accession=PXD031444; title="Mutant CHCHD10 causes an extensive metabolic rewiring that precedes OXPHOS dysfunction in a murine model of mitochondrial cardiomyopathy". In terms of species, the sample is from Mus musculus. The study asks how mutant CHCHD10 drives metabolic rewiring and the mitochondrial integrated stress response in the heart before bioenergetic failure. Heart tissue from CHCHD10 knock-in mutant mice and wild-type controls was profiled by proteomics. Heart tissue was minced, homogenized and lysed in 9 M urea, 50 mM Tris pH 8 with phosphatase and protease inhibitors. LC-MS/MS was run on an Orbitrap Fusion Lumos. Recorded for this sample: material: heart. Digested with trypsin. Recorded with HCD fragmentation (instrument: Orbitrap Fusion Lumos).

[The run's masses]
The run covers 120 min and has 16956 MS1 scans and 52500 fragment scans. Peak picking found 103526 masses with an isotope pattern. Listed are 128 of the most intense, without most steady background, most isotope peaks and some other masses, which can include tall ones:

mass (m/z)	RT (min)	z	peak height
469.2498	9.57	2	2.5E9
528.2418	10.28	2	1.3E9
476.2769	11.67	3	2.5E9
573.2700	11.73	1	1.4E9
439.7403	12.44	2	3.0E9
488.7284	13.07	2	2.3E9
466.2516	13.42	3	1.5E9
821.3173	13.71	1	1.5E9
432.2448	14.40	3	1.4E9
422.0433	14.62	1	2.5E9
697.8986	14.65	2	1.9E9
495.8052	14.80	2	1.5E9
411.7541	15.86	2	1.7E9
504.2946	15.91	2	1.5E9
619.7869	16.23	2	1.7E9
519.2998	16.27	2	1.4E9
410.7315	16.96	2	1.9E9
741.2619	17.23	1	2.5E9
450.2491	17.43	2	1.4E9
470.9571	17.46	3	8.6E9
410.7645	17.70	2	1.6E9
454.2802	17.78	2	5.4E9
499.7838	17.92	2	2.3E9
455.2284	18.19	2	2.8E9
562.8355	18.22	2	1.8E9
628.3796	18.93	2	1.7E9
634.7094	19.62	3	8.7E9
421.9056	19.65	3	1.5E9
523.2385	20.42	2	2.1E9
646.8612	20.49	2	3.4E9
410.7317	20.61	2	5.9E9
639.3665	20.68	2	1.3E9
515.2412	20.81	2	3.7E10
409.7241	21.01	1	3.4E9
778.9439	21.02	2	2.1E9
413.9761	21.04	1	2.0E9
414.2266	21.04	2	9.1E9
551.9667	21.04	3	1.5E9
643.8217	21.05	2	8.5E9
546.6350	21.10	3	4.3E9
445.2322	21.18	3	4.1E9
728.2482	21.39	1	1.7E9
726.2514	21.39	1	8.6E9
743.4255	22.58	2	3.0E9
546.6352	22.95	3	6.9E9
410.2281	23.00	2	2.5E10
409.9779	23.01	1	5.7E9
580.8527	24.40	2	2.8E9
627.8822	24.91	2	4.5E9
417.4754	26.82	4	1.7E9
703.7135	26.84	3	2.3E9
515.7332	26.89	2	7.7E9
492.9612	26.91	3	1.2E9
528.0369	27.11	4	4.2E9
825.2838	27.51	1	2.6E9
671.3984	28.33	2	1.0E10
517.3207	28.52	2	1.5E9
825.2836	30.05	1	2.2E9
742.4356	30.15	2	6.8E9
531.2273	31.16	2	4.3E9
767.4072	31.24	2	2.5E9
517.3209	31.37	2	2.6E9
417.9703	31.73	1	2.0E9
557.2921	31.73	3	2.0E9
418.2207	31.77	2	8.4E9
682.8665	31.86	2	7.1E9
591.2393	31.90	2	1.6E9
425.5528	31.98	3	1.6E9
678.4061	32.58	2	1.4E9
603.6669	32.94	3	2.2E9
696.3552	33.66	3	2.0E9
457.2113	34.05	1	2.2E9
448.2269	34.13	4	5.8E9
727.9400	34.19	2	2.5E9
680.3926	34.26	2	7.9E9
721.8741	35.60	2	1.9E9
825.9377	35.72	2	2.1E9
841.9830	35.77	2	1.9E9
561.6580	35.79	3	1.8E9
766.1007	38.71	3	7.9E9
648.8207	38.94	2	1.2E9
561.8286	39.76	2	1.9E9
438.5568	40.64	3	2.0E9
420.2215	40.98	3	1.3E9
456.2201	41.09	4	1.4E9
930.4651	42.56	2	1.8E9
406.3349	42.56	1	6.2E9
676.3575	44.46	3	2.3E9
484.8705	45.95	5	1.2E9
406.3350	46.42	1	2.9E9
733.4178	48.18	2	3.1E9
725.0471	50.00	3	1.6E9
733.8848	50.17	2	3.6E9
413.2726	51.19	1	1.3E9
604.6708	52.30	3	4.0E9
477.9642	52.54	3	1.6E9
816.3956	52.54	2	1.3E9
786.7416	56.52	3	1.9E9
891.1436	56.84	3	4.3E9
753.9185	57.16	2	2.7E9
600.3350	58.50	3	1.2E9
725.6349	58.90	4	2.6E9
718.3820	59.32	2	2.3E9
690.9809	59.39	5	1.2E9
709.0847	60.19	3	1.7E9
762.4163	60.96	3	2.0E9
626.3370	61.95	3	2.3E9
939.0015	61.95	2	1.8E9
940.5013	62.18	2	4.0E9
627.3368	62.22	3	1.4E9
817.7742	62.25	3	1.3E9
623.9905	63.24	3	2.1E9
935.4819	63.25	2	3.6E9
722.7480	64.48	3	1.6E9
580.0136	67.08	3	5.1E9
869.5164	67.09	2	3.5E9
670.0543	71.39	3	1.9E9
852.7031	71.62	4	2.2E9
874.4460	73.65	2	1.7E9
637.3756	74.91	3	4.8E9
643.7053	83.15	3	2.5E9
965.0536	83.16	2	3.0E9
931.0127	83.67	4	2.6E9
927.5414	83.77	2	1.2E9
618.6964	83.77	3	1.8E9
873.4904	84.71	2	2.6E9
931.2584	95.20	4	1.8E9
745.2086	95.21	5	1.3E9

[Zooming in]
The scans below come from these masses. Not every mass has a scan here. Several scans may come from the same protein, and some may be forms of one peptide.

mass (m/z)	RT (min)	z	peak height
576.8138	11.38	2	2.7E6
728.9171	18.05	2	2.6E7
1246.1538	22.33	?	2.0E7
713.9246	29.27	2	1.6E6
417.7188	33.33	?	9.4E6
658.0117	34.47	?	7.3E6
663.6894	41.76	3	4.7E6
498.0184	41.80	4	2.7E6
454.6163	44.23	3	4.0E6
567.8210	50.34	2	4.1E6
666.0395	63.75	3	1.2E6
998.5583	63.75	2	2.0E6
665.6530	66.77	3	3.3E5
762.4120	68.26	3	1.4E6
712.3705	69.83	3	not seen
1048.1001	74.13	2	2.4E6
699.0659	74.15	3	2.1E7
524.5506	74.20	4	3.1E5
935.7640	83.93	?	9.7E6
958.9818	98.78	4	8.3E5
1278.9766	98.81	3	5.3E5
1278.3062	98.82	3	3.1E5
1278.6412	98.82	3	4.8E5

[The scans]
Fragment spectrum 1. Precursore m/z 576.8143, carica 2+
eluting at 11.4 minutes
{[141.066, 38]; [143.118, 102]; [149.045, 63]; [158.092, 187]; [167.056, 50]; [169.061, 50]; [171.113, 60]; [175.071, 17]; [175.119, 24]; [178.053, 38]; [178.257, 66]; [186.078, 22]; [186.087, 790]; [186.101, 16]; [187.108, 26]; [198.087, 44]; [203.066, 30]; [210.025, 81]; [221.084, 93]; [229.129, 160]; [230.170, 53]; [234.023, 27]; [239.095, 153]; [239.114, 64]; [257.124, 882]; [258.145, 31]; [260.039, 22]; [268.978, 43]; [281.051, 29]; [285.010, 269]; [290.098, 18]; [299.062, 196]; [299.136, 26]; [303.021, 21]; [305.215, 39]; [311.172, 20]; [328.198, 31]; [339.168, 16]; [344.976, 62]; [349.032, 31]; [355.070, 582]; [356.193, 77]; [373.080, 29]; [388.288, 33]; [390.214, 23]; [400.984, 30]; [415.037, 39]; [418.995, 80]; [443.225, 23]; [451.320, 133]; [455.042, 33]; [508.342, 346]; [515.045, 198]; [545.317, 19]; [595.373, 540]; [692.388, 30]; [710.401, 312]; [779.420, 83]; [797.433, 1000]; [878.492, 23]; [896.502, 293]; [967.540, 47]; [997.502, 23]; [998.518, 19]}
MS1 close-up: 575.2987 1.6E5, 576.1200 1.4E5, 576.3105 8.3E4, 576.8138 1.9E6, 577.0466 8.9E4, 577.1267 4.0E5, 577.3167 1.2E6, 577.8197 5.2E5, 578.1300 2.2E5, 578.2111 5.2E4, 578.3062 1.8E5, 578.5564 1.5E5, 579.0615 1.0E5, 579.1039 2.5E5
Top hit: NAAVSDSGK[TMTpro] (prob. 0.99)
From: Titin (Ttn, A2ASS6)
Fragment ions: 451.32 -> y(1)+ +K[TMTpro] | 508.34 -> y(2)+ +G | 595.37 -> y(3)+ +S | 710.40 -> y(4)+ +D | 797.43 -> y(5)+ +S | 896.50 -> y(6)+ +V | 967.54 -> y(7)+ +A | 186.09 -> b(2)+ +NA | 257.12 -> b(3)+ +A | 356.19 -> b(4)+ +V | 443.23 -> b(5)+ +S | 692.39 -> y(4)-H2O+ | 779.42 -> y(5)-H2O+ | 390.21 -> y(5)-H2O++ | 878.49 -> y(6)-H2O+ | 169.06 -> b(2)-NH3+ | 239.11 -> b(3)-H2O+ | 339.17 -> b(4)-NH3+ | 158.09 -> a(2)+ | 229.13 -> a(3)+ | 328.20 -> a(4)+ | 143.12 -> internal AV-CO | 171.11 -> internal AV | 175.07 -> internal SD-CO | 187.11 -> internal VS | 203.07 -> internal SD | 258.15 -> internal AVS | 290.10 -> internal SDS | 305.22 -> cleaved tag

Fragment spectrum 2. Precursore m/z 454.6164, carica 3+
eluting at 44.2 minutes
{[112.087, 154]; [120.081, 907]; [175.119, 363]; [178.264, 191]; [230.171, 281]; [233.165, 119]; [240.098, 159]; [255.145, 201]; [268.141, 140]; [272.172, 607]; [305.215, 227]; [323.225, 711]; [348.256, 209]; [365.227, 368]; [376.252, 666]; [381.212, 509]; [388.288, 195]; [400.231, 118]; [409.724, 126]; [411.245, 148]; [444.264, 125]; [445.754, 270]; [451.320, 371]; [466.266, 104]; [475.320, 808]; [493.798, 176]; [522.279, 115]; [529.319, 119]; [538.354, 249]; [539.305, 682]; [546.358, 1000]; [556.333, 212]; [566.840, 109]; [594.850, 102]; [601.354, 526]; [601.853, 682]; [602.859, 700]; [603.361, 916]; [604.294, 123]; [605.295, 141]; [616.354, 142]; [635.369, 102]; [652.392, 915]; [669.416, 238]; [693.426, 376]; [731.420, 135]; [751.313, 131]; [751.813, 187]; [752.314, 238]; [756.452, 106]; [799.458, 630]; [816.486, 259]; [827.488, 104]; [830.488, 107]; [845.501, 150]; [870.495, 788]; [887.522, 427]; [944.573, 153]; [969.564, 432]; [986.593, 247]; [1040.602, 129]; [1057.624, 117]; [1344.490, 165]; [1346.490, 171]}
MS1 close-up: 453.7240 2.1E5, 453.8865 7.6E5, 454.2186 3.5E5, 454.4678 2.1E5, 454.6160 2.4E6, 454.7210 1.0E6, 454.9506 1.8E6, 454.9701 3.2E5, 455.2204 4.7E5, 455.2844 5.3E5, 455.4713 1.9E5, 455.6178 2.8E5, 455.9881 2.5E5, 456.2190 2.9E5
Top hit: [TMTpro]-AVAFLQRPR (prob. 0.99)
From: Trifunctional purine biosynthetic protein adenosine-3 (Gart, Q64737)
Fragment ions: 175.12 -> y(1)+ +R | 272.17 -> y(2)+ +P | 556.33 -> y(4)+ +QR | 669.42 -> y(5)+ +L | 816.49 -> y(6)+ +F | 887.52 -> y(7)+ +A | 444.26 -> y(7)++ | 986.59 -> y(8)+ +V | 493.80 -> y(8)++ | 376.25 -> b(1)+ +[TMTpro]-A | 475.32 -> b(2)+ +V | 546.36 -> b(3)+ +A | 693.43 -> b(4)+ +F | 255.15 -> y(2)-NH3+ | 411.25 -> y(3)-NH3+ | 539.31 -> y(4)-NH3+ | 652.39 -> y(5)-NH3+ | 799.46 -> y(6)-NH3+ | 400.23 -> y(6)-NH3++ | 870.50 -> y(7)-NH3+ | 969.56 -> y(8)-NH3+ | 348.26 -> a(1)+ | 112.09 -> immonium R-NH3 | 120.08 -> immonium F | 305.22 -> cleaved tag

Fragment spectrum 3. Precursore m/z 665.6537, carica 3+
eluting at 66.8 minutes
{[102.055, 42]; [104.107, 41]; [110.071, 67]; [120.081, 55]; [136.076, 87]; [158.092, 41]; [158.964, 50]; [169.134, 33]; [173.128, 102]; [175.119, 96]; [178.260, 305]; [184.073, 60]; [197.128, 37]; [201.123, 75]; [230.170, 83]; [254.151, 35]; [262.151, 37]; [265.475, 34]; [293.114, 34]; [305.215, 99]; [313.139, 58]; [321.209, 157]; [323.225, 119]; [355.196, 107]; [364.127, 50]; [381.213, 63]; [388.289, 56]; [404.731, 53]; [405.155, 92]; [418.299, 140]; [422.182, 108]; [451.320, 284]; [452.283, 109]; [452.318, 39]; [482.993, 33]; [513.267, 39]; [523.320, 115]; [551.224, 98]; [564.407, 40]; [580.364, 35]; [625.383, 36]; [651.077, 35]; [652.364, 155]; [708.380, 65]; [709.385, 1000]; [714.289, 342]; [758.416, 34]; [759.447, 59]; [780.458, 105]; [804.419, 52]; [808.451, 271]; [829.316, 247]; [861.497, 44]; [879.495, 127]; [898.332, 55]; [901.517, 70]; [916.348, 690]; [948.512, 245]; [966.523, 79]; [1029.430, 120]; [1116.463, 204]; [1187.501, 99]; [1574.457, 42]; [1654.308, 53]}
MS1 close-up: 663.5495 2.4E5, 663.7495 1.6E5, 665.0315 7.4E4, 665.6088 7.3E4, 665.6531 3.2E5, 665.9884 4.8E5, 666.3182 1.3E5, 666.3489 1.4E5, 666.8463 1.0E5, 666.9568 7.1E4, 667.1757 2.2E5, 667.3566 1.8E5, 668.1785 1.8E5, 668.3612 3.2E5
Top hit: [TMTpro]-FAEGVASLSDYEC[Carbamidomethyl]SR (prob. 0.99)
From: T-complex protein 11-like protein 2 (Tcp11l2, Q8K1H7)
Fragment ions: 175.12 -> y(1)+ +R | 262.15 -> y(2)+ +S | 422.18 -> y(3)+ +C[Carbamidomethyl] | 551.22 -> y(4)+ +E | 714.29 -> y(5)+ +Y | 829.32 -> y(6)+ +D | 916.35 -> y(7)+ +S | 1029.43 -> y(8)+ +L | 1116.46 -> y(9)+ +S | 1187.50 -> y(10)+ +A | 452.28 -> b(1)+ +[TMTpro]-F | 523.32 -> b(2)+ +A | 652.36 -> b(3)+ +E | 709.39 -> b(4)+ +G | 808.45 -> b(5)+ +V | 879.50 -> b(6)+ +A | 966.52 -> b(7)+ +S | 158.09 -> y(1)-NH3+ | 405.16 -> y(3)-NH3+ | 898.33 -> y(7)-H2O+ | 948.51 -> b(7)-H2O+ | 780.46 -> a(5)+ | 173.13 -> internal SL-CO | 201.12 -> internal SL | 293.11 -> internal YE | 102.06 -> immonium E | 120.08 -> immonium F | 136.08 -> immonium Y | 305.22 -> cleaved tag

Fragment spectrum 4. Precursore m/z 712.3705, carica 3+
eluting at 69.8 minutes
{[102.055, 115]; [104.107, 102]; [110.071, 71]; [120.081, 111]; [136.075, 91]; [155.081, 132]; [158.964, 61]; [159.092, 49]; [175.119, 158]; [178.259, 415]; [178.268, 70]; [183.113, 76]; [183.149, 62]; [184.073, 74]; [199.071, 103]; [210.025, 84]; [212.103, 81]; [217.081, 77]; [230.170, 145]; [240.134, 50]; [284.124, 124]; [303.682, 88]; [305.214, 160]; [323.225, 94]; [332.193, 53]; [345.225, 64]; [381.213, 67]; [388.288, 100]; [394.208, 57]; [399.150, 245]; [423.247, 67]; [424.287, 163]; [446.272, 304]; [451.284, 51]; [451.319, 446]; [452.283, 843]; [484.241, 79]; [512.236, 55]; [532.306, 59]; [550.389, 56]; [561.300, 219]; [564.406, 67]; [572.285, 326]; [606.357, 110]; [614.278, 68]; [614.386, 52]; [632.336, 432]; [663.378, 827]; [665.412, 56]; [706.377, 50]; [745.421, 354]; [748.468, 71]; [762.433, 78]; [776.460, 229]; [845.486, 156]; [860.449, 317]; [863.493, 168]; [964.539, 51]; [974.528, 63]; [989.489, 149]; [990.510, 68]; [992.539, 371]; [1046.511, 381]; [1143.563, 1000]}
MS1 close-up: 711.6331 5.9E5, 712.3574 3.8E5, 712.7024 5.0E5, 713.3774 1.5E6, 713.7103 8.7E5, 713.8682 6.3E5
Top hit: [TMTpro]-FPGGLSEPGEDIADTAVR (prob. 0.99)
From: Nucleoside diphosphate-linked moiety X motif 6 (Nudt6, Q8CH40)
Fragment ions: 175.12 -> y(1)+ +R | 345.23 -> y(3)+ +AV | 446.27 -> y(4)+ +T | 561.30 -> y(5)+ +D | 632.34 -> y(6)+ +A | 745.42 -> y(7)+ +I | 860.45 -> y(8)+ +D | 989.49 -> y(9)+ +E | 1046.51 -> y(10)+ +G | 1143.56 -> y(11)+ +P | 572.29 -> y(11)++ | 452.28 -> b(1)+ +[TMTpro]-F | 606.36 -> b(3)+ +PG | 663.38 -> b(4)+ +G | 776.46 -> b(5)+ +L | 863.49 -> b(6)+ +S | 992.54 -> b(7)+ +E | 845.49 -> b(6)-H2O+ | 974.53 -> b(7)-H2O+ | 424.29 -> a(1)+ | 748.47 -> a(5)+ | 964.54 -> a(7)+ | 155.08 -> internal PG | 199.07 -> internal SE-H2O | 212.10 -> internal PGG | 217.08 -> internal SE | 284.12 -> internal EPG | 399.15 -> internal PGED | 512.24 -> internal PGEDI | 102.06 -> immonium E | 120.08 -> immonium F | 305.21 -> cleaved tag

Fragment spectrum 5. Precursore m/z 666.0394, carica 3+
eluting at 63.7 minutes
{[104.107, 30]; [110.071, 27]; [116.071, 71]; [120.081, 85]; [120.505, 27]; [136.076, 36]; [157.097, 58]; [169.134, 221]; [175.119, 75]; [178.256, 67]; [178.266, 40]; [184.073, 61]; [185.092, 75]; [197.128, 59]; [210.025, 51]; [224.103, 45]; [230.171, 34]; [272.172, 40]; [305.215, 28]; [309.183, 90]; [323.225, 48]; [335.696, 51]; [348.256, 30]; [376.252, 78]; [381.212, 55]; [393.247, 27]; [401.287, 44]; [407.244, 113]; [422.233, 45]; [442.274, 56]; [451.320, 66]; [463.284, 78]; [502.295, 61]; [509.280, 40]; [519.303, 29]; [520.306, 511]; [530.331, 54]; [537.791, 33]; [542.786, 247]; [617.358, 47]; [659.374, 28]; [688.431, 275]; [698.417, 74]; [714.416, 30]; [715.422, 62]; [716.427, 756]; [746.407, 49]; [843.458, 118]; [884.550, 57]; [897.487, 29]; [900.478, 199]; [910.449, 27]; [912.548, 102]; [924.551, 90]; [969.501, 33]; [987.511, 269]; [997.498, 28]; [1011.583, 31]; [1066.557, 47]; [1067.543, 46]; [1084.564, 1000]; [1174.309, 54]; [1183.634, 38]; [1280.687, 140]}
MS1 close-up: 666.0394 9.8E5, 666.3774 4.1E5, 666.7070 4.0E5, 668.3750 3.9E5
Top hit: [TMTpro]-ASGPVPVPSGPSEELLR (prob. 0.99)
From: EMILIN-1 (Emilin1, Q99K41)
Fragment ions: 175.12 -> y(1)+ +R | 401.29 -> y(3)+ +LL | 530.33 -> y(4)+ +E | 659.37 -> y(5)+ +E | 746.41 -> y(6)+ +S | 843.46 -> y(7)+ +P | 422.23 -> y(7)++ | 900.48 -> y(8)+ +G | 987.51 -> y(9)+ +S | 1084.56 -> y(10)+ +P | 542.79 -> y(10)++ | 1183.63 -> y(11)+ +V | 1280.69 -> y(12)+ +P | 376.25 -> b(1)+ +[TMTpro]-A | 463.28 -> b(2)+ +S | 520.31 -> b(3)+ +G | 617.36 -> b(4)+ +P | 716.43 -> b(5)+ +V | 912.55 -> b(7)+ +PV | 969.50 -> y(9)-H2O+ | 1066.56 -> y(10)-H2O+ | 1067.54 -> y(10)-NH3+ | 502.30 -> b(3)-H2O+ | 698.42 -> b(5)-H2O+ | 348.26 -> a(1)+ | 688.43 -> a(5)+ | 884.55 -> a(7)+ | 157.10 -> internal PS-CO | 169.13 -> internal PV-CO | 185.09 -> internal PS | 197.13 -> internal PV | 381.21 -> internal PVPS | 393.25 -> internal PVPV | 305.22 -> cleaved tag

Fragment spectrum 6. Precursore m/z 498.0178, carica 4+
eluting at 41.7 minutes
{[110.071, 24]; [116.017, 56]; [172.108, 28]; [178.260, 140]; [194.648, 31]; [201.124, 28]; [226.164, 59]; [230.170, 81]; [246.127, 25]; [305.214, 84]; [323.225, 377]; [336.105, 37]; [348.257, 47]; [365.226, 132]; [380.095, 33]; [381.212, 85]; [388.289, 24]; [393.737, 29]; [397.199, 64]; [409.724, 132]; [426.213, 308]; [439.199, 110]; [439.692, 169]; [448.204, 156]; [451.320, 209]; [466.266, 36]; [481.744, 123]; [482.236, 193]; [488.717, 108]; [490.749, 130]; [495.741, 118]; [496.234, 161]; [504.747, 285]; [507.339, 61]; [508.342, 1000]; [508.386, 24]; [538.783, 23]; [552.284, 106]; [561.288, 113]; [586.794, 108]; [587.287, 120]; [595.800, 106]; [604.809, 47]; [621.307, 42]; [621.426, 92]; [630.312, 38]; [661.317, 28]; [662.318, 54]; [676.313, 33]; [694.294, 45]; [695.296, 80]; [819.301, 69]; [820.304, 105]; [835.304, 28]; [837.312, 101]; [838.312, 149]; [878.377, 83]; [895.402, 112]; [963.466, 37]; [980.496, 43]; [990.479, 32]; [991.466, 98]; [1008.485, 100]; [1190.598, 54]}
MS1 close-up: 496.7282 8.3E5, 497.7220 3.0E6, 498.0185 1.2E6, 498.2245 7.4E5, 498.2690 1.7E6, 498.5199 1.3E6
Top hit: QASHREEGILSC[Carbamidomethyl]IGK[TMTpro] (prob. 0.99)
From: Titin (Ttn, A2ASS6)
Fragment ions: 451.32 -> y(1)+ +K[TMTpro] | 226.16 -> y(1)++ | 508.34 -> y(2)+ +G | 621.43 -> y(3)+ +I | 895.40 -> b(8)+ | 448.20 -> b(8)++ | 1008.49 -> b(9)+ +I | 504.75 -> b(9)++ | 561.29 -> b(10)++ +L | 604.81 -> b(11)++ +S | 878.38 -> b(8)-NH3+ | 439.20 -> b(8)-H2O++ | 439.69 -> b(8)-NH3++ | 990.48 -> b(9)-H2O+ | 991.47 -> b(9)-NH3+ | 495.74 -> b(9)-H2O++ | 496.23 -> b(9)-NH3++ | 552.28 -> b(10)-H2O++ | 1190.60 -> b(11)-H2O+ | 595.80 -> b(11)-H2O++ | 676.31 -> b(12)-NH3++ | 172.11 -> a(2)+ | 980.50 -> a(9)+ | 201.12 -> internal LS | 110.07 -> immonium H | 305.21 -> cleaved tag

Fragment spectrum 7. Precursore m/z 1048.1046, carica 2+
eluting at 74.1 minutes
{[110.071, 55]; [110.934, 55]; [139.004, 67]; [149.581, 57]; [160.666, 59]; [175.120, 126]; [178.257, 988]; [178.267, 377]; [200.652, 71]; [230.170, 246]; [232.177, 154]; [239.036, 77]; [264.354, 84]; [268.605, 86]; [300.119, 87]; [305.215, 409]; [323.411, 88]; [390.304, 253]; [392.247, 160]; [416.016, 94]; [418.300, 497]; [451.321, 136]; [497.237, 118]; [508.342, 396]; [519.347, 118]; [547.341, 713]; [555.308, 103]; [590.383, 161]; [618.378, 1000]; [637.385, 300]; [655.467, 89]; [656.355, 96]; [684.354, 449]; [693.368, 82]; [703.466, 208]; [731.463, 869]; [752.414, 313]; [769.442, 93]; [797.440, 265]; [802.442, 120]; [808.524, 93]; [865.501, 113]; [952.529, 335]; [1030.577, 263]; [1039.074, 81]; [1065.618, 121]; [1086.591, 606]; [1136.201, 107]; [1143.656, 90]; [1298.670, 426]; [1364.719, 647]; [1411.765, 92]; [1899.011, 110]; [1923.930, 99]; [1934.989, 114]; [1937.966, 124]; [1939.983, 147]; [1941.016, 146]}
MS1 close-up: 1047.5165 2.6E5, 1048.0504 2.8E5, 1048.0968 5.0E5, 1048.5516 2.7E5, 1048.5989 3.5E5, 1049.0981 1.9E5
Top hit: [TMTpro]-IEALPSDISIDEGK[TMTpro] (prob. 0.90)
From: Titin (Ttn, A2ASS6)
Fragment ions: 451.32 -> y(1)+ +K[TMTpro] | 508.34 -> y(2)+ +G | 637.39 -> y(3)+ +E | 752.41 -> y(4)+ +D | 865.50 -> y(5)+ +I | 952.53 -> y(6)+ +S | 1065.62 -> y(7)+ +I | 1364.72 -> y(10)+ +PSD | 418.30 -> b(1)+ +[TMTpro]-I | 547.34 -> b(2)+ +E | 618.38 -> b(3)+ +A | 731.46 -> b(4)+ +L | 1030.58 -> b(7)+ +PSD | 1143.66 -> b(8)+ +I | 390.30 -> a(1)+ | 519.35 -> a(2)+ | 590.38 -> a(3)+ | 703.47 -> a(4)+ | 300.12 -> internal PSD | 305.22 -> cleaved tag

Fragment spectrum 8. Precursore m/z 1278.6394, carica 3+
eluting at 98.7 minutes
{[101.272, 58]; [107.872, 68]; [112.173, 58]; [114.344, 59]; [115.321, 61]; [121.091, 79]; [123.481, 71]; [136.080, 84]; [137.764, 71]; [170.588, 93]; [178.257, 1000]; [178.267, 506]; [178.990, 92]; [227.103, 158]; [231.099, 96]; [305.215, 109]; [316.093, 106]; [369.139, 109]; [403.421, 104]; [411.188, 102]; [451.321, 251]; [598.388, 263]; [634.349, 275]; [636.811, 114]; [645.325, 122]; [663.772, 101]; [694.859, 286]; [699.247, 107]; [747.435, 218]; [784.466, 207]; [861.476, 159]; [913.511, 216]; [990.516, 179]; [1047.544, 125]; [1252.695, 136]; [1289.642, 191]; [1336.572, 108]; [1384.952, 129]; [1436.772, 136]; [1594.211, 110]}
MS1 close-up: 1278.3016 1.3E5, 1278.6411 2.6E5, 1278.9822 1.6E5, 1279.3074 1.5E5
Top hit: [TMTpro]-SQNINEGQNVLFSC[Carbamidomethyl]EVSGEPSPEIEWFK[TMTpro] via the M+1 peak (prob. 0.90)
From: Titin (Ttn, A2ASS6)
Fragment ions: 451.32 -> y(1)+ +K[TMTpro] | 598.39 -> y(2)+ +F | 784.47 -> y(3)+ +W | 913.51 -> y(4)+ +E | 1252.70 -> y(7)+ +PEI | 1436.77 -> y(9)+ +PS | 634.35 -> b(3)+ +[TMTpro]-SQN | 747.44 -> b(4)+ +I | 861.48 -> b(5)+ +N | 990.52 -> b(6)+ +E | 1047.54 -> b(7)+ +G | 1289.64 -> b(9)+ +QN | 411.19 -> internal EPSP | 305.22 -> cleaved tag

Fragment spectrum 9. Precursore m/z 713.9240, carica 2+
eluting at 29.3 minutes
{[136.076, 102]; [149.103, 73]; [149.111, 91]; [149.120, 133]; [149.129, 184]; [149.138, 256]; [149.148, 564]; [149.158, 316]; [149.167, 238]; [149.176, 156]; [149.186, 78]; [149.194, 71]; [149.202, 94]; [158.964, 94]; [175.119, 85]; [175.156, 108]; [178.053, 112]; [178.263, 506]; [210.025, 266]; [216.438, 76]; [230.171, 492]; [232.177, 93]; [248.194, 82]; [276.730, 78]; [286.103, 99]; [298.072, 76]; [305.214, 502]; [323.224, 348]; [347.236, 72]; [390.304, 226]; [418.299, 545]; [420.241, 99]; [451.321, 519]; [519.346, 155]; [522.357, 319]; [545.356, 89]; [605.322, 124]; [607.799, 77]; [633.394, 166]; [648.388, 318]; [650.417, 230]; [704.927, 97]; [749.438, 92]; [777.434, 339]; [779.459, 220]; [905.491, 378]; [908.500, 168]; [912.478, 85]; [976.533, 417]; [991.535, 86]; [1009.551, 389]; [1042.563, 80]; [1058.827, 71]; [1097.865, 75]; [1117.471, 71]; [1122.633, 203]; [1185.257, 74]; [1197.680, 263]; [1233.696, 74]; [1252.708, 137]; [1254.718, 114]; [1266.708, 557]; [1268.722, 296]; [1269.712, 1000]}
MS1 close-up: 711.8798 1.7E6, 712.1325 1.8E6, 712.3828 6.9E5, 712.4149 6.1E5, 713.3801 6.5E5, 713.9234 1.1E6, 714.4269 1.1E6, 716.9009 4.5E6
Top hit: [TMTpro]-LTEEQAK[TMTpro] (prob. 0.99)
From: Disks large homolog 2 (Dlg2, Q91XM9)
Fragment ions: 451.32 -> y(1)+ +K[TMTpro] | 522.36 -> y(2)+ +A | 650.42 -> y(3)+ +Q | 779.46 -> y(4)+ +E | 908.50 -> y(5)+ +E | 1009.55 -> y(6)+ +T | 418.30 -> b(1)+ +[TMTpro]-L | 519.35 -> b(2)+ +T | 648.39 -> b(3)+ +E | 777.43 -> b(4)+ +E | 905.49 -> b(5)+ +Q | 976.53 -> b(6)+ +A | 633.39 -> y(3)-NH3+ | 991.54 -> y(6)-H2O+ | 390.30 -> a(1)+ | 749.44 -> a(4)+ | 305.21 -> cleaved tag

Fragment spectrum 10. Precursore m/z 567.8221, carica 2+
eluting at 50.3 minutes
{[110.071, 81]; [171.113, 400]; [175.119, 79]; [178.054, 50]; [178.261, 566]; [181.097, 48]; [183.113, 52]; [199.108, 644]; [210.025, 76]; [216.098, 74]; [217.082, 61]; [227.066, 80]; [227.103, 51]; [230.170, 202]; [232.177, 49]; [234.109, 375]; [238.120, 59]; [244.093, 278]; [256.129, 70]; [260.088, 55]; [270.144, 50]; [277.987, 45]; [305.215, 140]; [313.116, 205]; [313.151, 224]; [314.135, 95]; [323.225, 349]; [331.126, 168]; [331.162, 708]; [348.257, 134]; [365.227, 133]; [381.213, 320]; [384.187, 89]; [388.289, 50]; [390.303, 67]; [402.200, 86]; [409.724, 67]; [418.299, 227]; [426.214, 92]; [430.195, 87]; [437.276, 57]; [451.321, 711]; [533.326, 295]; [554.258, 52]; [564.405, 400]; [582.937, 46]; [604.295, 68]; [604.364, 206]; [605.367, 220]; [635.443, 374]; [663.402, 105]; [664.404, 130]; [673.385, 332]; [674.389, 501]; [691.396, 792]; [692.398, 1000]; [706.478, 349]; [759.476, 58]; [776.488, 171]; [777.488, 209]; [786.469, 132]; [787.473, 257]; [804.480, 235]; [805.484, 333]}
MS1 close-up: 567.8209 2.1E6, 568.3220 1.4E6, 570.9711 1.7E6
Top hit: [TMTpro]-IDASLPTN (prob. 0.99)
From: T-complex protein 11-like protein 2 (Tcp11l2, Q8K1H7)
Fragment ions: 234.11 -> y(2)+ +TN | 331.16 -> y(3)+ +P | 418.30 -> b(1)+ +[TMTpro]-I | 533.33 -> b(2)+ +D | 604.36 -> b(3)+ +A | 691.40 -> b(4)+ +S | 804.48 -> b(5)+ +L | 216.10 -> y(2)-H2O+ | 217.08 -> y(2)-NH3+ | 313.15 -> y(3)-H2O+ | 314.14 -> y(3)-NH3+ | 673.39 -> b(4)-H2O+ | 786.47 -> b(5)-H2O+ | 390.30 -> a(1)+ | 663.40 -> a(4)+ | 776.49 -> a(5)+ | 305.22 -> cleaved tag

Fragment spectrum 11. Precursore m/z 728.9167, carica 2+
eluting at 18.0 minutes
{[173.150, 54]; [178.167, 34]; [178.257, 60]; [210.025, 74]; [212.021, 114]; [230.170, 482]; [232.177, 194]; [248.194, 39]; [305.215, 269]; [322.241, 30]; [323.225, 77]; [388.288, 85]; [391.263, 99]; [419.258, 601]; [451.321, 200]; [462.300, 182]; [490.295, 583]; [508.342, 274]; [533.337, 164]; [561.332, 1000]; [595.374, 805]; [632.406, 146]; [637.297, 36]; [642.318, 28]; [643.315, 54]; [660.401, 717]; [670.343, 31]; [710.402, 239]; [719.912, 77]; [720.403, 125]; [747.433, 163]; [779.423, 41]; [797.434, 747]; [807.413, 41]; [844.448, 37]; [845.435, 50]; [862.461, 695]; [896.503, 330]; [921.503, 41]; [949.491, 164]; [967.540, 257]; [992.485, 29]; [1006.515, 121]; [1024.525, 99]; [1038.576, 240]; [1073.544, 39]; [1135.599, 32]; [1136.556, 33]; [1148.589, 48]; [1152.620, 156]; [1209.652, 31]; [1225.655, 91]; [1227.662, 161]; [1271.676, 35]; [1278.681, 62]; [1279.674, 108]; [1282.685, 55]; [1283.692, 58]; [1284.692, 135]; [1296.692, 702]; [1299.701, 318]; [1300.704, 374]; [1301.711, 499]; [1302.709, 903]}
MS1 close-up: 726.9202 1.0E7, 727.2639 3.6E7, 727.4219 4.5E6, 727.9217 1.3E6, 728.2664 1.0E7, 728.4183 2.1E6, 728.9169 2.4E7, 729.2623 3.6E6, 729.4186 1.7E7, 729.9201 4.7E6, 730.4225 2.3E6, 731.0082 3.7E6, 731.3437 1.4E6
Compared with scan 1, the neutral mass is about 304.20 Da heavier. Recurring here: scan 1's y(1)+, y(2)+, y(3)+, y(4)+, y(5)+, y(6)+ and y(7)+. Moved by the same mass: scan 1's b(2)+ to 490.30, b(3)+ to 561.33, b(4)+ to 660.40, b(5)+ to 747.43.
Top hit: [TMTpro]-NAAVSDSGK[TMTpro] (prob. 0.99)
From: Titin (Ttn, A2ASS6)
Fragment ions: 451.32 -> y(1)+ +K[TMTpro] | 508.34 -> y(2)+ +G | 595.37 -> y(3)+ +S | 710.40 -> y(4)+ +D | 797.43 -> y(5)+ +S | 896.50 -> y(6)+ +V | 967.54 -> y(7)+ +A | 1038.58 -> y(8)+ +A | 419.26 -> b(1)+ +[TMTpro]-N | 490.30 -> b(2)+ +A | 561.33 -> b(3)+ +A | 660.40 -> b(4)+ +V | 747.43 -> b(5)+ +S | 862.46 -> b(6)+ +D | 949.49 -> b(7)+ +S | 1006.52 -> b(8)+ +G | 779.42 -> y(5)-H2O+ | 844.45 -> b(6)-H2O+ | 845.44 -> b(6)-NH3+ | 391.26 -> a(1)+ | 462.30 -> a(2)+ | 533.34 -> a(3)+ | 632.41 -> a(4)+ | 921.50 -> a(7)+ | 719.91 -> precursor-H2O++ | 720.40 -> precursor-NH3++ | 305.22 -> cleaved tag

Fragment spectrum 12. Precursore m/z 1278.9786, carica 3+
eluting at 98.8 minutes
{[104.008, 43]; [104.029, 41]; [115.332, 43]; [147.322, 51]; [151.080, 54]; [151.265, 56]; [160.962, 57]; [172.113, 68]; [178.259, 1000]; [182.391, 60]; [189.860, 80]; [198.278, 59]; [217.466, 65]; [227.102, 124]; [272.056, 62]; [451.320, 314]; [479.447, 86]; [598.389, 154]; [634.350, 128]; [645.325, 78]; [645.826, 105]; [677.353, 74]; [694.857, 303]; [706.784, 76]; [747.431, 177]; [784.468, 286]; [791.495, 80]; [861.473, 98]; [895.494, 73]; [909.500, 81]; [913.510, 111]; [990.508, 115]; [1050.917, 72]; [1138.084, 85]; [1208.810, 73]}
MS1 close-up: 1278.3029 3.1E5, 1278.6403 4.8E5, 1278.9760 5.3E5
Top hit: [TMTpro]-SQNINEGQNVLFSC[Carbamidomethyl]EVSGEPSPEIEWFK[TMTpro] via the M+2 peak (prob. 0.90)
From: Titin (Ttn, A2ASS6)
Fragment ions: 451.32 -> y(1)+ +K[TMTpro] | 598.39 -> y(2)+ +F | 784.47 -> y(3)+ +W | 913.51 -> y(4)+ +E | 634.35 -> b(3)+ +[TMTpro]-SQN | 747.43 -> b(4)+ +I | 861.47 -> b(5)+ +N | 895.49 -> y(4)-H2O+

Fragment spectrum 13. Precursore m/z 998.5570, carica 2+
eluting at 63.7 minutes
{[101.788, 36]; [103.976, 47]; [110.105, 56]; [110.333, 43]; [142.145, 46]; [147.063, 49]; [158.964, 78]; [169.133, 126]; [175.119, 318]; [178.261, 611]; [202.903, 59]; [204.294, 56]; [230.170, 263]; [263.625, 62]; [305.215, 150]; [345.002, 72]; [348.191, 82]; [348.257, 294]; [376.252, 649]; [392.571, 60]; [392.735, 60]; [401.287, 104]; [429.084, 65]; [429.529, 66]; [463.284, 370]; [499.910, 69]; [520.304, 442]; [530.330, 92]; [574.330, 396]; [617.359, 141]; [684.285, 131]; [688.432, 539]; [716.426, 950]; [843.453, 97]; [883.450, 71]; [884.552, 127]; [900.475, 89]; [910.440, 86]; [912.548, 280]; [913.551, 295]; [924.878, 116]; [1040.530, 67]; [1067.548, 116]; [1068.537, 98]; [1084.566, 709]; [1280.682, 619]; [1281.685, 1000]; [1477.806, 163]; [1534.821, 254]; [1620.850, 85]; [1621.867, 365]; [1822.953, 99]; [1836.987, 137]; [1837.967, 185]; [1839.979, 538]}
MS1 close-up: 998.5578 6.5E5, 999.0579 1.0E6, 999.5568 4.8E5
The same neutral mass as scan 5, in a different charge state and at about the same time. Shared peaks include scan 5's b(7)+, y(1)+, y(3)+, y(4)+, y(7)+, y(8)+, y(10)+ and y(12)+.
Top hit: [TMTpro]-ASGPVPVPSGPSEELLR (prob. 0.99)
From: EMILIN-1 (Emilin1, Q99K41)
Fragment ions: 175.12 -> y(1)+ +R | 401.29 -> y(3)+ +LL | 530.33 -> y(4)+ +E | 843.45 -> y(7)+ +PSE | 900.48 -> y(8)+ +G | 1084.57 -> y(10)+ +PS | 1280.68 -> y(12)+ +PV | 1620.85 -> y(16)+ | 376.25 -> b(1)+ +[TMTpro]-A | 463.28 -> b(2)+ +S | 520.30 -> b(3)+ +G | 617.36 -> b(4)+ +P | 716.43 -> b(5)+ +V | 912.55 -> b(7)+ +PV | 883.45 -> y(8)-NH3+ | 348.26 -> a(1)+ | 688.43 -> a(5)+ | 884.55 -> a(7)+ | 305.22 -> cleaved tag | 913.55 -> b(7)+ M+1

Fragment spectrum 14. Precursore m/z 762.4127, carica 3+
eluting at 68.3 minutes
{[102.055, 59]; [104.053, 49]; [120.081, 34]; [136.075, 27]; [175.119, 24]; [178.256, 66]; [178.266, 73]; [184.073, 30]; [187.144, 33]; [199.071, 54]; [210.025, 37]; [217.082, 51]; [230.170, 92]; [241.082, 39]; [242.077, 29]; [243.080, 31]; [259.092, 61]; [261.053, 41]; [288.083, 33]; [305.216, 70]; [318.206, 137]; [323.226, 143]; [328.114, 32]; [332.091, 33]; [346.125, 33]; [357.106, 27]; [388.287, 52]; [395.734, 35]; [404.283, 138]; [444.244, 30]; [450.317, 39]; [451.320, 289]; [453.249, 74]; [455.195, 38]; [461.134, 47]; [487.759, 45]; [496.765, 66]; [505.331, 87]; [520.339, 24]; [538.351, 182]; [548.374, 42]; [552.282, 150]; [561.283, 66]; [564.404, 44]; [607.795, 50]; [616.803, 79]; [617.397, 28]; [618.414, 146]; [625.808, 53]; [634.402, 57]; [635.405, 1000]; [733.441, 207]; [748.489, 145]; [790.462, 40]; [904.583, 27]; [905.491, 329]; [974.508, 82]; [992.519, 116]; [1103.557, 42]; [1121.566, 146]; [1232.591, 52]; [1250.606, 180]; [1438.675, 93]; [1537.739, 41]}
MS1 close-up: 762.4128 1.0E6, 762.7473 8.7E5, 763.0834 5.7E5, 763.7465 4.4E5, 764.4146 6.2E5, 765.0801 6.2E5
Top hit: [TMTpro]-VTLDGDSEEMGVIPSK[TMTpro] (prob. 0.99)
From: Disks large homolog 2 (Dlg2, Q91XM9)
Fragment ions: 451.32 -> y(1)+ +K[TMTpro] | 538.35 -> y(2)+ +S | 635.41 -> y(3)+ +P | 318.21 -> y(3)++ | 748.49 -> y(4)+ +I | 904.58 -> y(6)+ +GV | 404.28 -> b(1)+ +[TMTpro]-V | 505.33 -> b(2)+ +T | 618.41 -> b(3)+ +L | 733.44 -> b(4)+ +D | 790.46 -> b(5)+ +G | 905.49 -> b(6)+ +D | 992.52 -> b(7)+ +S | 1121.57 -> b(8)+ +E | 1250.61 -> b(9)+ +E | 1438.68 -> b(11)+ +MG | 1537.74 -> b(12)+ +V | 520.34 -> y(2)-H2O+ | 617.40 -> y(3)-H2O+ | 974.51 -> b(7)-H2O+ | 1103.56 -> b(8)-H2O+ | 1232.59 -> b(9)-H2O+ | 199.07 -> internal SE-H2O | 217.08 -> internal SE | 241.08 -> internal EE-H2O | 259.09 -> internal EE | 288.08 -> internal DGD | 328.11 -> internal SEE-H2O | 346.13 -> internal SEE | 102.06 -> immonium E | 104.05 -> immonium M | 305.22 -> cleaved tag

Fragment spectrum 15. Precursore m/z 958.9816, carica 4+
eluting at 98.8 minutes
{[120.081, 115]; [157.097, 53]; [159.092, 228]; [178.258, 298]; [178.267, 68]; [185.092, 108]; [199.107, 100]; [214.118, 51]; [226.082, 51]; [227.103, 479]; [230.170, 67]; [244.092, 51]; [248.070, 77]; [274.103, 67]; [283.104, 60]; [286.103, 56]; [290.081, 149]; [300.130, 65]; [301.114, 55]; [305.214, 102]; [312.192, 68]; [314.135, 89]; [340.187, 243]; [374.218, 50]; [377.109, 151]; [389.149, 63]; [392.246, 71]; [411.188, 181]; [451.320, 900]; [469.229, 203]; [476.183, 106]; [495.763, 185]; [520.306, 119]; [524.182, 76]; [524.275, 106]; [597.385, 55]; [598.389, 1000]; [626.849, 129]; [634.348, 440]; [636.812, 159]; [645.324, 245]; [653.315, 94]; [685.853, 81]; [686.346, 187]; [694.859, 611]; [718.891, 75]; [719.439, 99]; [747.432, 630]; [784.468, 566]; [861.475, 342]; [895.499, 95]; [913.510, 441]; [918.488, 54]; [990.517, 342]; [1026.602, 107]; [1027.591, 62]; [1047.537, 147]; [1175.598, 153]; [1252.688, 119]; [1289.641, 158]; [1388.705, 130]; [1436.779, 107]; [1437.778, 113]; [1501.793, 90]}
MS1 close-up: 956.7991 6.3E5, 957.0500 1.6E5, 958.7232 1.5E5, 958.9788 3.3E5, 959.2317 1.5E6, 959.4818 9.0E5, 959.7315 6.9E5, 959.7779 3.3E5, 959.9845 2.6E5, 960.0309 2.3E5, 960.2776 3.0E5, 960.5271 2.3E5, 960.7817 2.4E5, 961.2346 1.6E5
Top hit: [TMTpro]-SQNINEGQNVLFSC[Carbamidomethyl]EVSGEPSPEIEWFK[TMTpro] (prob. 0.99)
From: Titin (Ttn, A2ASS6)
Fragment ions: 451.32 -> y(1)+ +K[TMTpro] | 598.39 -> y(2)+ +F | 784.47 -> y(3)+ +W | 913.51 -> y(4)+ +E | 1026.60 -> y(5)+ +I | 1252.69 -> y(7)+ +PE | 626.85 -> y(7)++ | 1436.78 -> y(9)+ +PS | 718.89 -> y(9)++ | 392.25 -> b(1)+ +[TMTpro]-S | 520.31 -> b(2)+ +Q | 634.35 -> b(3)+ +N | 747.43 -> b(4)+ +I | 861.48 -> b(5)+ +N | 990.52 -> b(6)+ +E | 1047.54 -> b(7)+ +G | 1175.60 -> b(8)+ +Q | 1289.64 -> b(9)+ +N | 1388.71 -> b(10)+ +V | 1501.79 -> b(11)+ +L | 895.50 -> y(4)-H2O+ | 719.44 -> a(4)+ | 157.10 -> internal PS-CO | 185.09 -> internal PS | 199.11 -> internal EP-CO | 214.12 -> internal NV | 226.08 -> internal NE-H2O | 227.10 -> internal EP | 244.09 -> internal NE | 248.07 -> internal SC[Carbamidomethyl] | 274.10 -> internal SGE | 283.10 -> internal NEG-H2O | 290.08 -> internal C[Carbamidomethyl]E | 300.13 -> internal GQN | 301.11 -> internal NEG | 314.14 -> internal EPS | 340.19 -> internal PEI | 377.11 -> internal SC[Carbamidomethyl]E | 389.15 -> internal C[Carbamidomethyl]EV | 411.19 -> internal EPSP | 469.23 -> internal PEIE | 476.18 -> internal SC[Carbamidomethyl]EV | 524.18 -> internal FSC[Carbamidomethyl]E | 524.28 -> internal PSPEI | 653.32 -> internal PSPEIE | 120.08 -> immonium F | 159.09 -> immonium W | 305.21 -> cleaved tag | 1437.78 -> y(9)+ M+1

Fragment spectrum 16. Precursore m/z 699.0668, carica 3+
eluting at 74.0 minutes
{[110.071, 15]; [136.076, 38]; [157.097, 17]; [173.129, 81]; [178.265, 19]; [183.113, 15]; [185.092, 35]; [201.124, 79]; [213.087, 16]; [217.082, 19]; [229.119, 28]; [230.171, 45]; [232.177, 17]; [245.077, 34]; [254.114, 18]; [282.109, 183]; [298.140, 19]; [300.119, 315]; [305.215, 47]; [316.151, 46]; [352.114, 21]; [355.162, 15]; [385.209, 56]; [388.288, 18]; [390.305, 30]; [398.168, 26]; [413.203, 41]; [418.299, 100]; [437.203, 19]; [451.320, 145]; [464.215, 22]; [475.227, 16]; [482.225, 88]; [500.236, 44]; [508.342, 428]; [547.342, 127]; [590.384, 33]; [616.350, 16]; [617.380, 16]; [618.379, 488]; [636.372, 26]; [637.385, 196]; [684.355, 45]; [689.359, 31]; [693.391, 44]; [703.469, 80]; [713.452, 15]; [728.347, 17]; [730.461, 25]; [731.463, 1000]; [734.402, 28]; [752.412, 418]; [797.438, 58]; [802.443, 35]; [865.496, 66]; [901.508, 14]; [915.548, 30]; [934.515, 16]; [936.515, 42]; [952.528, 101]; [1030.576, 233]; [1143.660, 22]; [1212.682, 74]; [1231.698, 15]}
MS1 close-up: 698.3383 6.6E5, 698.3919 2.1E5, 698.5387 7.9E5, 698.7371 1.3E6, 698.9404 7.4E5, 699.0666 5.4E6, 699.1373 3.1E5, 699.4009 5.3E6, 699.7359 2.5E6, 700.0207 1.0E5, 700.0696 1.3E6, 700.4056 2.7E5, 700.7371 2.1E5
The same neutral mass as scan 7, in a different charge state and at about the same time. Shared peaks include that scan's b(7)+, b(8)+, y(1)+, y(2)+, y(3)+, y(4)+, y(5)+ and y(6)+.
Top hit: [TMTpro]-IEALPSDISIDEGK[TMTpro] (prob. 0.99)
From: Titin (Ttn, A2ASS6)
Fragment ions: 451.32 -> y(1)+ +K[TMTpro] | 508.34 -> y(2)+ +G | 637.39 -> y(3)+ +E | 752.41 -> y(4)+ +D | 865.50 -> y(5)+ +I | 952.53 -> y(6)+ +S | 418.30 -> b(1)+ +[TMTpro]-I | 547.34 -> b(2)+ +E | 618.38 -> b(3)+ +A | 731.46 -> b(4)+ +L | 915.55 -> b(6)+ +PS | 1030.58 -> b(7)+ +D | 1143.66 -> b(8)+ +I | 734.40 -> y(4)-H2O+ | 934.52 -> y(6)-H2O+ | 713.45 -> b(4)-H2O+ | 1212.68 -> b(9)-H2O+ | 390.31 -> a(1)+ | 590.38 -> a(3)+ | 703.47 -> a(4)+ | 693.39 -> precursor-NH3+++ | 157.10 -> internal PS-CO | 173.13 -> internal IS-CO | 183.11 -> internal IS-H2O | 185.09 -> internal PS | 201.12 -> internal IS | 217.08 -> internal DE-CO | 229.12 -> internal DI | 245.08 -> internal DE | 282.11 -> internal PSD-H2O | 298.14 -> internal SDI-H2O | 300.12 -> internal PSD | 316.15 -> internal SDI | 413.20 -> internal LPSD | 500.24 -> internal PSDIS | 305.22 -> cleaved tag

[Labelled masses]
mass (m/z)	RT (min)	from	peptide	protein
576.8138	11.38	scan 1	NAAVSDSGK[TMTpro]	Ttn
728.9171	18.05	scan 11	[TMTpro]-NAAVSDSGK[TMTpro]	Ttn
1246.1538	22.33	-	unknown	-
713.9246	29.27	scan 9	[TMTpro]-LTEEQAK[TMTpro]	Dlg2
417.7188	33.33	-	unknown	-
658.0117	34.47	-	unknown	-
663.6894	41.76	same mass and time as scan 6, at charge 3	QASHREEGILSC[Carbamidomethyl]IGK[TMTpro]	Ttn
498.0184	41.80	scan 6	QASHREEGILSC[Carbamidomethyl]IGK[TMTpro]	Ttn
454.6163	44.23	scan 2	[TMTpro]-AVAFLQRPR	Gart
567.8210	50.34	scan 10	[TMTpro]-IDASLPTN	Tcp11l2
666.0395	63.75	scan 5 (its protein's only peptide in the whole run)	[TMTpro]-ASGPVPVPSGPSEELLR	Emilin1 (rests on one peptide)
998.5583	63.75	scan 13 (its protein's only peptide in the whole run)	[TMTpro]-ASGPVPVPSGPSEELLR	Emilin1 (rests on one peptide)
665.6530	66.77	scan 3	[TMTpro]-FAEGVASLSDYEC[Carbamidomethyl]SR	Tcp11l2
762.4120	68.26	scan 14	[TMTpro]-VTLDGDSEEMGVIPSK[TMTpro]	Dlg2
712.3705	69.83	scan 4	[TMTpro]-FPGGLSEPGEDIADTAVR	Nudt6
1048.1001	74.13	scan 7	[TMTpro]-IEALPSDISIDEGK[TMTpro]	Ttn
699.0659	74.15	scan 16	[TMTpro]-IEALPSDISIDEGK[TMTpro]	Ttn
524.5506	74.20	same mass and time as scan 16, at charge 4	[TMTpro]-IEALPSDISIDEGK[TMTpro]	Ttn
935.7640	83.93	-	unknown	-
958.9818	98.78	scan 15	[TMTpro]-SQNINEGQNVLFSC[Carbamidomethyl]EVSGEPSPEIEWFK[TMTpro]	Ttn
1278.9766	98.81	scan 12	[TMTpro]-SQNINEGQNVLFSC[Carbamidomethyl]EVSGEPSPEIEWFK[TMTpro] via the M+2 peak	Ttn
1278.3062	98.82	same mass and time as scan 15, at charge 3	[TMTpro]-SQNINEGQNVLFSC[Carbamidomethyl]EVSGEPSPEIEWFK[TMTpro]	Ttn
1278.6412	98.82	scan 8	[TMTpro]-SQNINEGQNVLFSC[Carbamidomethyl]EVSGEPSPEIEWFK[TMTpro] via the M+1 peak	Ttn

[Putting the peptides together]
- Scans 1, 6, 7, 8, 11, 12, 15 and 16: 4 peptides of Titin (Ttn, A2ASS6). These scans cover residues 34887-34901, 34931-34958, 34984-34992 and 35120-35133 of its 35213 residues.
- Scans 3 and 10: 2 peptides of T-complex protein 11-like protein 2 (Tcp11l2, Q8K1H7). These scans cover residues 23-37 and 510-517 of its 517 residues.
- Scans 9 and 14: 2 peptides of Disks large homolog 2 (Dlg2, Q91XM9). These scans cover residues 584-599 and 793-799 of its 852 residues.